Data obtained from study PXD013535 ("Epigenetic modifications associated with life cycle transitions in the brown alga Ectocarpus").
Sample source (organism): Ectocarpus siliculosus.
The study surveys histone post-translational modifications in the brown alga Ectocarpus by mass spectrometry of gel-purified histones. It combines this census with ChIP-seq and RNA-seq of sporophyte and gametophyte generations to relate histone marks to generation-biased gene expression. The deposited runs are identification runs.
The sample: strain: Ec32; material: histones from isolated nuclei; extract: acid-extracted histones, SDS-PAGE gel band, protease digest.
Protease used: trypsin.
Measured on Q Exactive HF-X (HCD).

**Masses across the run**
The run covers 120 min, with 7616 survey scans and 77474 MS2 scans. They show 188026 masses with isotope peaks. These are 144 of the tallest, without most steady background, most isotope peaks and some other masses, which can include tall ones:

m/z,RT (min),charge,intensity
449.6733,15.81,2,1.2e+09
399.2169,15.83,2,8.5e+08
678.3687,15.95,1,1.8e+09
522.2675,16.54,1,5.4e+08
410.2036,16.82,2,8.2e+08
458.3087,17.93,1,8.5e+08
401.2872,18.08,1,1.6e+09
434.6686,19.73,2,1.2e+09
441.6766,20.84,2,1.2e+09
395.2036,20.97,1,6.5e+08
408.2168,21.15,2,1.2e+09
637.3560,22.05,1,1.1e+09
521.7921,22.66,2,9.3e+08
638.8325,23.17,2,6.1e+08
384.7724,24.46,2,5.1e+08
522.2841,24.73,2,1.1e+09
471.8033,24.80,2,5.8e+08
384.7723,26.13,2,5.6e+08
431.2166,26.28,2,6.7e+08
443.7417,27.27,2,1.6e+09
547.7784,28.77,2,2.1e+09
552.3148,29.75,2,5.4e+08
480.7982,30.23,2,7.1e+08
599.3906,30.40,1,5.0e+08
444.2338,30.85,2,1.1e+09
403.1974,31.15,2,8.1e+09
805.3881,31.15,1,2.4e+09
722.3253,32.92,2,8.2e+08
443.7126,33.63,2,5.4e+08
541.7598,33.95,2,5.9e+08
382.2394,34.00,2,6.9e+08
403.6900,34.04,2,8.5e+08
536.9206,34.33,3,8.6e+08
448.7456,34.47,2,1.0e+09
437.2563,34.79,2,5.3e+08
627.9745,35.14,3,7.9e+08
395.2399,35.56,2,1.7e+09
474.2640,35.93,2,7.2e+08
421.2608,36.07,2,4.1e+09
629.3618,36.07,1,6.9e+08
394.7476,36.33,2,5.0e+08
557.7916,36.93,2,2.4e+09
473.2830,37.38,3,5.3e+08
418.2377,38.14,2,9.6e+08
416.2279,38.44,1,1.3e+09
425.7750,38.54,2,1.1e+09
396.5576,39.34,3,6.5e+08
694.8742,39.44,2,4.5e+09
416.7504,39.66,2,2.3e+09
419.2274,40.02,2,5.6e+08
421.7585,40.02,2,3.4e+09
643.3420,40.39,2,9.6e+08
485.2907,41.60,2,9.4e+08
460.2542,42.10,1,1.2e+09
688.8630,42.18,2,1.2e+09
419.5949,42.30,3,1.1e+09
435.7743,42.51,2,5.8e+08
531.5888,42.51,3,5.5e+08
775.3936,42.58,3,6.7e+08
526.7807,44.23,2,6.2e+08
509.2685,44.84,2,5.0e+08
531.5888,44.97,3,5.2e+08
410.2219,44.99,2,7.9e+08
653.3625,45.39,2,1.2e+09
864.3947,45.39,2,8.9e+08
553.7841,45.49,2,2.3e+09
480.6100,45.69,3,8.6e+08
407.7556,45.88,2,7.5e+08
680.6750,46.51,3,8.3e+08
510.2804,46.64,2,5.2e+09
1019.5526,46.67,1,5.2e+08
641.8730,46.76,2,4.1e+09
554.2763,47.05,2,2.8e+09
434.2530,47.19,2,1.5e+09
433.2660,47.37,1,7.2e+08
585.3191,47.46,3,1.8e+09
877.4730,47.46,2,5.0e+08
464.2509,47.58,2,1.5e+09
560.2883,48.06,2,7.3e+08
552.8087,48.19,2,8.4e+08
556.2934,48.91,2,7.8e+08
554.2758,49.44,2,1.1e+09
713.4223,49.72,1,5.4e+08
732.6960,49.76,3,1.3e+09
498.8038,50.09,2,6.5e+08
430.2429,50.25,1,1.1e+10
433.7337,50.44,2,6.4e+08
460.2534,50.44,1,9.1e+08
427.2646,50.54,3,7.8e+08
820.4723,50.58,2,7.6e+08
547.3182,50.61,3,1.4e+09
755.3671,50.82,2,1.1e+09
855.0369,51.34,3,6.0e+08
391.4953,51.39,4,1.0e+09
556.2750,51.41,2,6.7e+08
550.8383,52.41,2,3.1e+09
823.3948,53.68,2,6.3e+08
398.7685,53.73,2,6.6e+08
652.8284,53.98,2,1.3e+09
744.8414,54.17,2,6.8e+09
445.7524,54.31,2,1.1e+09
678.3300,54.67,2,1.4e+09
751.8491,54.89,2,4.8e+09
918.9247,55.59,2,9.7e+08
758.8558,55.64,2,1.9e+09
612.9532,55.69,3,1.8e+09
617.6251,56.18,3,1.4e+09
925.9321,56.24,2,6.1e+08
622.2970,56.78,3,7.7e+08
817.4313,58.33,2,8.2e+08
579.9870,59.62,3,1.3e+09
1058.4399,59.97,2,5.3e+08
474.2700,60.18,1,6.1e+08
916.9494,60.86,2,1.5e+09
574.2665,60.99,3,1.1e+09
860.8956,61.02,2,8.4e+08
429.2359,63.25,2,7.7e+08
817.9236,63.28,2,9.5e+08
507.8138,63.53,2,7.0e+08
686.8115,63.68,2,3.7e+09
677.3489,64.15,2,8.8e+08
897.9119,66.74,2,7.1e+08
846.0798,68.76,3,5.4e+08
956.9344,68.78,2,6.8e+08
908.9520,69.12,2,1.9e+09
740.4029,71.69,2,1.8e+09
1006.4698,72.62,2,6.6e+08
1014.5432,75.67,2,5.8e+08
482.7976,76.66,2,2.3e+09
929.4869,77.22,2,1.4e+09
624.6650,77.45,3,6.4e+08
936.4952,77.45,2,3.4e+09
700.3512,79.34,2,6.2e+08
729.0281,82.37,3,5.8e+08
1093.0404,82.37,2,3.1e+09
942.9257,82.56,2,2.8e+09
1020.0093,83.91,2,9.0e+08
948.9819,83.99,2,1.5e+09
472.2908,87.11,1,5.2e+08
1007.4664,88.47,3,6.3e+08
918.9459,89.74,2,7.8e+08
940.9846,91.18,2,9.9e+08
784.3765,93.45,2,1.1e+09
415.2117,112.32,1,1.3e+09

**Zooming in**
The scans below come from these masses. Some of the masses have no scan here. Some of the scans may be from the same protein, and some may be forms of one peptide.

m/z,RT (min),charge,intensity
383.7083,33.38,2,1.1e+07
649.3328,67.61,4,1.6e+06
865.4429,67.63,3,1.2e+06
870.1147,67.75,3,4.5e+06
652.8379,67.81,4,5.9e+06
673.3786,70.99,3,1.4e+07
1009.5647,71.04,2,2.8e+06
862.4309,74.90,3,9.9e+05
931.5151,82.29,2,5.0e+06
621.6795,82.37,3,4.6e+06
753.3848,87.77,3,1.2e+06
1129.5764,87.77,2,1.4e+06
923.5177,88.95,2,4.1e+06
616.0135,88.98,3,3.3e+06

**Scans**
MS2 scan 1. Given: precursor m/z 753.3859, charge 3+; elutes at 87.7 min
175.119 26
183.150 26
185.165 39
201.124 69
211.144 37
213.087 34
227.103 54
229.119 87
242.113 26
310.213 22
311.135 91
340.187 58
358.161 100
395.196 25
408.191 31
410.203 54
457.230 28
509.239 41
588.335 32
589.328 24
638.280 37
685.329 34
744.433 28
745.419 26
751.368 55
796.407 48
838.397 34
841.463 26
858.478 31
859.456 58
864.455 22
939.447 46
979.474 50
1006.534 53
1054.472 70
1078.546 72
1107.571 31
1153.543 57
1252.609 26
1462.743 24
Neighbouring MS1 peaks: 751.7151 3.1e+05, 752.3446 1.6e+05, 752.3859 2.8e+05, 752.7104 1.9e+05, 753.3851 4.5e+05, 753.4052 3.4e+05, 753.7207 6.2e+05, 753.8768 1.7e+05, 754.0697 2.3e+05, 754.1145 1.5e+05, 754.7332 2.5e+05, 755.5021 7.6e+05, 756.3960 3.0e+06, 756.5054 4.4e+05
Peak labels:
m/z 408.19: y3
m/z 509.24: y4
m/z 638.28: y5
m/z 751.37: y6
m/z 838.40: y7
m/z 939.45: y8
m/z 1054.47: y9
m/z 1153.54: y10
m/z 1252.61: y11
m/z 1462.74: y13
m/z 229.12: b2
m/z 358.16: b3
m/z 457.23: b4
m/z 796.41: b7
m/z 201.12: a2
m/z 183.15: int LP-CO
m/z 211.14: int LP
m/z 227.10: int PE
m/z 310.21: int PLV
m/z 340.19: int PEL
Proposed sequence: VEEVPELPLVVDTSLETC[+71.0371]SK
ID confidence: 0.75

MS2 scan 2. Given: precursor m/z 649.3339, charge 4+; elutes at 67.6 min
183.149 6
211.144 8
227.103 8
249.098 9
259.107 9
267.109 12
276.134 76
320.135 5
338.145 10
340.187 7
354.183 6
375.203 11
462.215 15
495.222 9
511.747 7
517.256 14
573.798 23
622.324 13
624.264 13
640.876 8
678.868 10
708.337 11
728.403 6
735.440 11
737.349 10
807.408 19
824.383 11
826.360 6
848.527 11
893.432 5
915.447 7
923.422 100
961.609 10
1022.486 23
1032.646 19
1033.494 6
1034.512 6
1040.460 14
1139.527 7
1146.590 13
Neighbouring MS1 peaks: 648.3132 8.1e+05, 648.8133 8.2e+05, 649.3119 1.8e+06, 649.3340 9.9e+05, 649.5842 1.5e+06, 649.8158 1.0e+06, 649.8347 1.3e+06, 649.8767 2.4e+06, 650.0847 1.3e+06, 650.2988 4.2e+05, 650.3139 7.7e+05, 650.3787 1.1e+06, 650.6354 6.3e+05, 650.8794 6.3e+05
Peak labels:
m/z 495.22: y4
m/z 624.26: y5
m/z 737.35: y6
m/z 824.38: y7
m/z 1040.46: y9
m/z 1139.53: y10
m/z 708.34: b6
m/z 807.41: b7
m/z 1033.49: b9
m/z 517.26: b9²⁺
m/z 1146.59: b10
m/z 573.80: b10²⁺
m/z 622.32: b11²⁺
m/z 678.87: b12²⁺
m/z 728.40: b13²⁺
m/z 340.19: int PEL
Proposed sequence: GHRVEEVPELPLVVDTSLETC[+57.0215]SK
ID confidence: 0.99
Looks chimeric with: EHALLAFTLGVK, charge 2, m/z 649.88; its peaks: b2 267.11, b3 338.15, y7 735.44, y8 848.53, y9 961.61, y10 1032.65

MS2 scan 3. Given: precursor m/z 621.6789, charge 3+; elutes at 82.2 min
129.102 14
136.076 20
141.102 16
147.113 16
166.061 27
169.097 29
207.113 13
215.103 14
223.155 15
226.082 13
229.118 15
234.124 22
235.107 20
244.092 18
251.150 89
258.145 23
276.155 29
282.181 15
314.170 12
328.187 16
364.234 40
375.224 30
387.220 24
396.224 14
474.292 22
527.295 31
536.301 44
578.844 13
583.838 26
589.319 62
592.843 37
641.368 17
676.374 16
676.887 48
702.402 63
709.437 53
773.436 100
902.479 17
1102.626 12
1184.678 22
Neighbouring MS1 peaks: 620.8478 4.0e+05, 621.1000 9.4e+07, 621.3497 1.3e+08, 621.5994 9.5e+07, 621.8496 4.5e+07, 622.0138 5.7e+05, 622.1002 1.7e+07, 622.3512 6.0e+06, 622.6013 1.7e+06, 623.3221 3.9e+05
Peak labels:
m/z 773.44: y7
m/z 387.22: y7²⁺
m/z 235.11: b2
m/z 676.37: b7
m/z 709.44: y7-CH4SO
m/z 641.37: y13-H2O²⁺
m/z 676.89: y14-H2O²⁺
m/z 207.11: a2
m/z 258.15: int VAS
m/z 282.18: int PAL
m/z 136.08: Imm-Y
Proposed sequence: YAVASALAATAVPALVM[+15.9949]AR isolated at M+1
ID confidence: 0.40

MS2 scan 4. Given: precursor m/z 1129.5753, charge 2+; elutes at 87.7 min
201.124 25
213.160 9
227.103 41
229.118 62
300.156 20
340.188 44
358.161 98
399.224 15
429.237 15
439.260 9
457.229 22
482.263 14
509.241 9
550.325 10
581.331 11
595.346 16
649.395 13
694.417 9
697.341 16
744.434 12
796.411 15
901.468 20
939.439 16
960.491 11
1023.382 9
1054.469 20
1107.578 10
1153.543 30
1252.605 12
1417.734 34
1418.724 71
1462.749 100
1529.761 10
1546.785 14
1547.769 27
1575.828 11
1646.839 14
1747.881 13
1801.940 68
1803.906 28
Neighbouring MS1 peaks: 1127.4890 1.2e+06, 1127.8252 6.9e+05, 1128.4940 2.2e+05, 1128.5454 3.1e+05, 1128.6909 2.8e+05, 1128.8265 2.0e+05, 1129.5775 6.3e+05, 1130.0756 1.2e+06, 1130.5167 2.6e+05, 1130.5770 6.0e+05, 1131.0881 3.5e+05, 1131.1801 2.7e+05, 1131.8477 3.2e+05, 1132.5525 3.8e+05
Peak labels:
m/z 509.24: y4
m/z 939.44: y8
m/z 1054.47: y9
m/z 1153.54: y10
m/z 1252.61: y11
m/z 1462.75: y13
m/z 1575.83: y14
m/z 1801.94: y16
m/z 901.47: y16²⁺
m/z 229.12: b2
m/z 358.16: b3
m/z 457.23: b4
m/z 796.41: b7
m/z 201.12: a2
m/z 429.24: a4
m/z 213.16: int LV
m/z 227.10: int PE
m/z 340.19: int PEL
m/z 550.33: int PELPL
m/z 649.40: int PELPLV
Proposed sequence: VEEVPELPLVVDTSLETC[+71.0371]SK
ID confidence: 0.70

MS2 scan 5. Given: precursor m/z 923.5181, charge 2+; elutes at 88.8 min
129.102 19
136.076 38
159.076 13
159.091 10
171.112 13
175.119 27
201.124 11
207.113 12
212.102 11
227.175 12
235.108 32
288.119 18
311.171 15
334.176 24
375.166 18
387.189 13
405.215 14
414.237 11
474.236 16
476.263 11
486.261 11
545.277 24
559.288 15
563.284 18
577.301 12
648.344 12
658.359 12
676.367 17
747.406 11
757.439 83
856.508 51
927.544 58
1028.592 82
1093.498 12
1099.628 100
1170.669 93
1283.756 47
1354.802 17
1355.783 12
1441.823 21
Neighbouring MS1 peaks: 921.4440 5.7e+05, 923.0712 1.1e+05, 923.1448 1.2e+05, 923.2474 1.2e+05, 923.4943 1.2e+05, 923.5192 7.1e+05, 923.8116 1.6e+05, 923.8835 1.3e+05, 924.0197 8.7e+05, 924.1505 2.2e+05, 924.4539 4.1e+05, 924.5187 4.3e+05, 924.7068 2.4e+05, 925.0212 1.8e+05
Peak labels:
m/z 175.12: y1
m/z 476.26: y4
m/z 757.44: y7
m/z 856.51: y8
m/z 927.54: y9
m/z 1028.59: y10
m/z 1099.63: y11
m/z 1170.67: y12
m/z 1283.76: y13
m/z 1354.80: y14
m/z 1441.82: y15
m/z 235.11: b2
m/z 334.18: b3
m/z 405.22: b4
m/z 563.28: b6
m/z 676.37: b7
m/z 747.41: b8
m/z 474.24: b5-H2O
m/z 545.28: b6-H2O
m/z 658.36: b7-H2O
m/z 207.11: a2
m/z 159.08: int AS
m/z 171.11: int AV
m/z 136.08: Imm-Y
Proposed sequence: YAVASALAATAVPALVMAR
ID confidence: 0.99

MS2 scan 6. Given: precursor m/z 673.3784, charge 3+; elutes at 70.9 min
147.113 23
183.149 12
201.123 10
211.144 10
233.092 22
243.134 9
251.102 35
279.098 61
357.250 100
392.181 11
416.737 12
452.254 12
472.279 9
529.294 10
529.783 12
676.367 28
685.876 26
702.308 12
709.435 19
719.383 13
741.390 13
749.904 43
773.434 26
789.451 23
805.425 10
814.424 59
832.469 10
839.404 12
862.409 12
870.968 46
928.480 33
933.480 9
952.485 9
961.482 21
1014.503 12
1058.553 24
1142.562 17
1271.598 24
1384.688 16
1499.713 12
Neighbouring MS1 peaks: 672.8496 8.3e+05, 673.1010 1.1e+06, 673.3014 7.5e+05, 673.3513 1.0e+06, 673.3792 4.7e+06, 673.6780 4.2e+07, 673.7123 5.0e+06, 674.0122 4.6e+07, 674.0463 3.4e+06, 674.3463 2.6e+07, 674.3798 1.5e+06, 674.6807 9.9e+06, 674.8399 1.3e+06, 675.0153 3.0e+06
Peak labels:
m/z 773.43: y7
m/z 719.38: b7
m/z 832.47: b8
m/z 416.74: b8²⁺
m/z 452.25: b9²⁺
m/z 709.44: y7-CH4SO
m/z 529.29: b11-H2O²⁺
m/z 529.78: b11-NH3²⁺
Proposed sequence: RYAVASALAATAVPALVM[+15.9949]AR
ID confidence: 0.90
Looks chimeric with: YDIEQGRVPGDIGFDPLK, charge 3, m/z 673.68; its peaks: y1 147.11, b2 279.10, y3 357.25, b3 392.18, y4 472.28, y6 676.37, y7 789.45, b7 862.41, y10 1058.55

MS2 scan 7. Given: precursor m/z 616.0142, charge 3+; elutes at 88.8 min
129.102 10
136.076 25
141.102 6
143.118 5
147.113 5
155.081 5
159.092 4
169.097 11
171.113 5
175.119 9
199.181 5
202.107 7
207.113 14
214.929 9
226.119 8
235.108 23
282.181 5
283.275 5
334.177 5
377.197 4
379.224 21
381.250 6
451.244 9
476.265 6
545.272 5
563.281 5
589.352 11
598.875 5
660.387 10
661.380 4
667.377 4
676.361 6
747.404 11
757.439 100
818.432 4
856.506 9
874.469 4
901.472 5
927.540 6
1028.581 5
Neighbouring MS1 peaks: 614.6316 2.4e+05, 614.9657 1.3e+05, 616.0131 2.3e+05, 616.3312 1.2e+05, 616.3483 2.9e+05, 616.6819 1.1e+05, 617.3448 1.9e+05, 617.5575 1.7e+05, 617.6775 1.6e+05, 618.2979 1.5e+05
Same neutral mass as scan 5, at another charge and at about the same time. Recurring here: that scan's b7, b8, y1, y4, y7, y8, y9 and y10.
Peak labels:
m/z 175.12: y1
m/z 377.20: y3
m/z 476.27: y4
m/z 589.35: y5
m/z 660.39: y6
m/z 757.44: y7
m/z 379.22: y7²⁺
m/z 856.51: y8
m/z 927.54: y9
m/z 1028.58: y10
m/z 235.11: b2
m/z 334.18: b3
m/z 563.28: b6
m/z 676.36: b7
m/z 747.40: b8
m/z 818.43: b9
m/z 545.27: b6-H2O
m/z 901.47: b10-H2O
m/z 207.11: a2
m/z 141.10: int PA-CO
m/z 143.12: int AV-CO
m/z 169.10: int PA
m/z 171.11: int AV
m/z 282.18: int PAL
m/z 381.25: int VPAL
m/z 136.08: Imm-Y
Proposed sequence: YAVASALAATAVPALVMAR
ID confidence: 0.99

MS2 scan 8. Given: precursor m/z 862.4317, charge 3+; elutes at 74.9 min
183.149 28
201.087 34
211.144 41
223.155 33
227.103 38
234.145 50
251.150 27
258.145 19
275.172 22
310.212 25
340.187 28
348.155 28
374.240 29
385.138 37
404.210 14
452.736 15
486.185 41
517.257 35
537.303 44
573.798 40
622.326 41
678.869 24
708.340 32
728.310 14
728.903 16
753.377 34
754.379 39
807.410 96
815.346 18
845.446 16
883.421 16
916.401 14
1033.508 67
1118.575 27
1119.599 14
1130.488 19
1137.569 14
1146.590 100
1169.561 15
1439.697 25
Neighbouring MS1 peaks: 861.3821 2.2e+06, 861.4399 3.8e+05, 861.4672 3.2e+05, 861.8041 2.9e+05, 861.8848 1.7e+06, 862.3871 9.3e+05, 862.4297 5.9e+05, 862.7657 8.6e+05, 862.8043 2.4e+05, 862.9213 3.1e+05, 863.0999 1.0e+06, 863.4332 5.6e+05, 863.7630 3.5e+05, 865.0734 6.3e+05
Compared with scan 2, the neutral mass is about 9.03 Da lighter. Recurring here: scan 2's b6, b7, b9, b9²⁺, b10, b10²⁺, b11²⁺ and b12²⁺. Moved by the same mass: scan 2's y4 to 486.19, y6 to 728.31, y7 to 815.35, y10 to 1130.49.
Peak labels:
m/z 234.15: y2
m/z 385.14: y3
m/z 486.19: y4
m/z 728.31: y6
m/z 815.35: y7
m/z 916.40: y8
m/z 1130.49: y10
m/z 1439.70: y13
m/z 708.34: b6
m/z 807.41: b7
m/z 404.21: b7²⁺
m/z 452.74: b8²⁺
m/z 1033.51: b9
m/z 517.26: b9²⁺
m/z 1146.59: b10
m/z 573.80: b10²⁺
m/z 622.33: b11²⁺
m/z 678.87: b12²⁺
m/z 183.15: int LP-CO
m/z 211.14: int LP
m/z 227.10: int PE
m/z 310.21: int PLV
m/z 340.19: int PEL
Proposed sequence: GHRVEEVPELPLVVDTSLETC[+47.9847]SK
ID confidence: 0.90

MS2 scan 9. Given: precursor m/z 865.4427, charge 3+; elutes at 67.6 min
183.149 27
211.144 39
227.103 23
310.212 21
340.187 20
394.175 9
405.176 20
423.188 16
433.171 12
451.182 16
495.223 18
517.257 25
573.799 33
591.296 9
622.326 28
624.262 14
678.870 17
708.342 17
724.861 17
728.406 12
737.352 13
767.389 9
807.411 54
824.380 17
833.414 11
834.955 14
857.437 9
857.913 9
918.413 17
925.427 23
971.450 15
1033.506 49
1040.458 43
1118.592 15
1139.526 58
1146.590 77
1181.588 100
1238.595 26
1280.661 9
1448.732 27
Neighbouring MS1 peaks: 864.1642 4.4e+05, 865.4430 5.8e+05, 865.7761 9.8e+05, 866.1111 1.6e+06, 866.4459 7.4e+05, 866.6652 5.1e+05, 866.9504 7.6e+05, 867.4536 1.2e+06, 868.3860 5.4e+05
The same neutral mass as scan 2, at another charge and at about the same time. The peaks in common include scan 2's b12²⁺, b13²⁺, y4, y5, y6, y7, y9 and y10.
Peak labels:
m/z 394.18: y3
m/z 495.22: y4
m/z 624.26: y5
m/z 737.35: y6
m/z 824.38: y7
m/z 925.43: y8
m/z 1040.46: y9
m/z 1139.53: y10
m/z 1238.60: y11
m/z 1448.73: y13
m/z 708.34: b6
m/z 807.41: b7
m/z 1033.51: b9
m/z 517.26: b9²⁺
m/z 1146.59: b10
m/z 573.80: b10²⁺
m/z 622.33: b11²⁺
m/z 678.87: b12²⁺
m/z 728.41: b13²⁺
m/z 1118.59: a10
m/z 183.15: int LP-CO
m/z 211.14: int LP
m/z 227.10: int PE
m/z 310.21: int PLV
m/z 340.19: int PEL
Proposed sequence: GHRVEEVPELPLVVDTSLETC[+57.0215]SK
ID confidence: 0.99

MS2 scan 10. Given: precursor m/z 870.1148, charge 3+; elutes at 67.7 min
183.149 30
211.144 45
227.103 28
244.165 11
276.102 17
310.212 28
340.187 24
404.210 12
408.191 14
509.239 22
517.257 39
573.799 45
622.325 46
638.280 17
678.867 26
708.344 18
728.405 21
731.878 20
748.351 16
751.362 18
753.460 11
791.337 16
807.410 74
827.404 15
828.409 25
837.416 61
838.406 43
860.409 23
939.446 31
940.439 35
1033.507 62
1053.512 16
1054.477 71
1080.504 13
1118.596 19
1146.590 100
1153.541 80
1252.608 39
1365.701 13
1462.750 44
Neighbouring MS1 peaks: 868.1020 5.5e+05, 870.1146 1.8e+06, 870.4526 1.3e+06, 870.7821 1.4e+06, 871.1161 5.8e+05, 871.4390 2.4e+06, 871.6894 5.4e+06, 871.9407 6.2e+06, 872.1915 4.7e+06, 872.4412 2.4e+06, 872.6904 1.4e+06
Compared with scan 2, the neutral mass is about 14.02 Da heavier. Recurring here: scan 2's b7, b9, b9²⁺, b10, b10²⁺, b11²⁺, b12²⁺ and b13²⁺. Moved by the same mass: that scan's y4 to 509.24, y5 to 638.28, y6 to 751.36, y9 to 1054.48, y10 to 1153.54.
Peak labels:
m/z 408.19: y3
m/z 509.24: y4
m/z 638.28: y5
m/z 751.36: y6
m/z 939.45: y8
m/z 1054.48: y9
m/z 1153.54: y10
m/z 1252.61: y11
m/z 1365.70: y12
m/z 1462.75: y13
m/z 731.88: y13²⁺
m/z 708.34: b6
m/z 807.41: b7
m/z 404.21: b7²⁺
m/z 1033.51: b9
m/z 517.26: b9²⁺
m/z 1146.59: b10
m/z 573.80: b10²⁺
m/z 622.33: b11²⁺
m/z 678.87: b12²⁺
m/z 728.41: b13²⁺
m/z 1118.60: a10
m/z 183.15: int LP-CO
m/z 211.14: int LP
m/z 227.10: int PE
m/z 276.10: int TC[+71.0371]
m/z 310.21: int PLV
m/z 340.19: int PEL
Proposed sequence: GHRVEEVPELPLVVDTSLETC[+71.0371]SK
ID confidence: 0.75

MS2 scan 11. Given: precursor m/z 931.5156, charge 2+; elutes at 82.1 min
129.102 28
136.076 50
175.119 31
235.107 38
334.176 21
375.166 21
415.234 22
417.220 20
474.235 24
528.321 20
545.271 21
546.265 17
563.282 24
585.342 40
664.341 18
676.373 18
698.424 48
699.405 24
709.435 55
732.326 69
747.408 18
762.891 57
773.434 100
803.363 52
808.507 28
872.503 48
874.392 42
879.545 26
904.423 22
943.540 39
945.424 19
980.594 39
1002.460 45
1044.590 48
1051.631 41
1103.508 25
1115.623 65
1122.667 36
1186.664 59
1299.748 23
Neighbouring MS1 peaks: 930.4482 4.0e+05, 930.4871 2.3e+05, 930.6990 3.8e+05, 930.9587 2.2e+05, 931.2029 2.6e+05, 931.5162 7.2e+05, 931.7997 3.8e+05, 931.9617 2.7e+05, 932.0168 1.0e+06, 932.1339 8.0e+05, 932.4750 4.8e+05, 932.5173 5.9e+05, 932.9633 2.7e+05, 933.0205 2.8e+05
Compared with scan 5, the neutral mass is about 15.99 Da heavier. The peaks in common include that scan's b2, b3, b6, b7, b8 and y1. Shifted by that mass: scan 5's y7 to 773.43, y8 to 872.50, y9 to 943.54, y10 to 1044.59, y11 to 1115.62.
Peak labels:
m/z 175.12: y1
m/z 773.43: y7
m/z 872.50: y8
m/z 943.54: y9
m/z 1044.59: y10
m/z 1115.62: y11
m/z 1299.75: y13
m/z 235.11: b2
m/z 334.18: b3
m/z 563.28: b6
m/z 676.37: b7
m/z 747.41: b8
m/z 709.44: y7-CH4SO
m/z 808.51: y8-CH4SO
m/z 879.55: y9-CH4SO
m/z 980.59: y10-CH4SO
m/z 1051.63: y11-CH4SO
m/z 1122.67: y12-CH4SO
m/z 474.24: b5-H2O
m/z 545.27: b6-H2O
m/z 136.08: Imm-Y
Proposed sequence: YAVASALAATAVPALVM[+15.9949]AR
ID confidence: 0.99
Looks chimeric with: VAPFGLLPGPAAAGAAAEETGAAAGEEAGGGR, charge 3, m/z 931.80; its peaks: b4 415.23, y5 417.22, y6 546.27, b6 585.34, b7 698.42, y8 732.33, y9 803.36, y12 1002.46, y13 1103.51

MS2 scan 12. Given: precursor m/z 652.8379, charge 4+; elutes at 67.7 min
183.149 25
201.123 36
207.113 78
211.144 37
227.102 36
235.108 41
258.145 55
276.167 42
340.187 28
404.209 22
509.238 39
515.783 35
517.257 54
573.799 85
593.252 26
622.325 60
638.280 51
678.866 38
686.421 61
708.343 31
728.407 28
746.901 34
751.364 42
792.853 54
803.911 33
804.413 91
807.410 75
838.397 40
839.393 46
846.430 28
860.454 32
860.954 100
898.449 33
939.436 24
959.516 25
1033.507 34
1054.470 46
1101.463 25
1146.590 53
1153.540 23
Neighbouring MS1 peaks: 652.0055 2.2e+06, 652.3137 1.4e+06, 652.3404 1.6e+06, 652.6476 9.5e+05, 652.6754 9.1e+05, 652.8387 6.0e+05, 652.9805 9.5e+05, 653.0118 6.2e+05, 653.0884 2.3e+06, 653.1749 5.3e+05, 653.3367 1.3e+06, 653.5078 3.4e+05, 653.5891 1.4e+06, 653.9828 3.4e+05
Against scan 2, the neutral mass is about 14.02 Da heavier. The peaks in common include scan 2's b7, b9, b9²⁺, b10, b10²⁺, b11²⁺, b12²⁺ and b13²⁺. Moved by the same mass: scan 2's y4 to 509.24, y5 to 638.28, y6 to 751.36, y7 to 838.40, y9 to 1054.47.
Peak labels:
m/z 509.24: y4
m/z 638.28: y5
m/z 751.36: y6
m/z 838.40: y7
m/z 939.44: y8
m/z 1054.47: y9
m/z 1153.54: y10
m/z 708.34: b6
m/z 807.41: b7
m/z 404.21: b7²⁺
m/z 1033.51: b9
m/z 517.26: b9²⁺
m/z 1146.59: b10
m/z 573.80: b10²⁺
m/z 622.33: b11²⁺
m/z 678.87: b12²⁺
m/z 728.41: b13²⁺
m/z 183.15: int LP-CO
m/z 201.12: int SL
m/z 211.14: int LP
m/z 227.10: int PE
m/z 340.19: int PEL
Proposed sequence: GHRVEEVPELPLVVDTSLETC[+71.0371]SK
ID confidence: 0.70

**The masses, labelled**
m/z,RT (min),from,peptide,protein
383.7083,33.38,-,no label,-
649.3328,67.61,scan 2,GHRVEEVPELPLVVDTSLETC[+57.0215]SK,Large ribosomal subunit protein uL4 C-terminal domain-containing protein (D7G1N6)
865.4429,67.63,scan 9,GHRVEEVPELPLVVDTSLETC[+57.0215]SK,Large ribosomal subunit protein uL4 C-terminal domain-containing protein (D7G1N6)
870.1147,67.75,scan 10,GHRVEEVPELPLVVDTSLETC[+71.0371]SK (uncertain),"Large ribosomal subunit protein uL4 C-terminal domain-containing protein (D7G1N6), if the peptide is right"
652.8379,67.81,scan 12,GHRVEEVPELPLVVDTSLETC[+71.0371]SK (uncertain),"Large ribosomal subunit protein uL4 C-terminal domain-containing protein (D7G1N6), if the peptide is right"
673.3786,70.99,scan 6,RYAVASALAATAVPALVM[+15.9949]AR,Large ribosomal subunit protein uL4 C-terminal domain-containing protein (D7G1N6)
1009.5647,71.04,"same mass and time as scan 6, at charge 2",RYAVASALAATAVPALVM[+15.9949]AR,Large ribosomal subunit protein uL4 C-terminal domain-containing protein (D7G1N6)
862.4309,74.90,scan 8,GHRVEEVPELPLVVDTSLETC[+47.9847]SK,Large ribosomal subunit protein uL4 C-terminal domain-containing protein (D7G1N6)
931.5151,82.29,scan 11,YAVASALAATAVPALVM[+15.9949]AR,Large ribosomal subunit protein uL4 C-terminal domain-containing protein (D7G1N6)
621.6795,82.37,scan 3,YAVASALAATAVPALVM[+15.9949]AR isolated at M+1 (only a guess),"Large ribosomal subunit protein uL4 C-terminal domain-containing protein (D7G1N6), if the peptide is right"
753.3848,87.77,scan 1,VEEVPELPLVVDTSLETC[+71.0371]SK (uncertain),"Large ribosomal subunit protein uL4 C-terminal domain-containing protein (D7G1N6), if the peptide is right"
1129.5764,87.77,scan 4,VEEVPELPLVVDTSLETC[+71.0371]SK (uncertain),"Large ribosomal subunit protein uL4 C-terminal domain-containing protein (D7G1N6), if the peptide is right"
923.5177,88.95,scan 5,YAVASALAATAVPALVMAR,Large ribosomal subunit protein uL4 C-terminal domain-containing protein (D7G1N6)
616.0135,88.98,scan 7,YAVASALAATAVPALVMAR,Large ribosomal subunit protein uL4 C-terminal domain-containing protein (D7G1N6)

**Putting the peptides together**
- Scans 2, 5, 6, 7, 8, 9 and 11: 3 peptides of Large ribosomal subunit protein uL4 C-terminal domain-containing protein (Esi_0454_0002, D7G1N6). These scans cover residues 119-161 of its 379 residues. Scans 1, 3, 4, 10 and 12 may belong here too.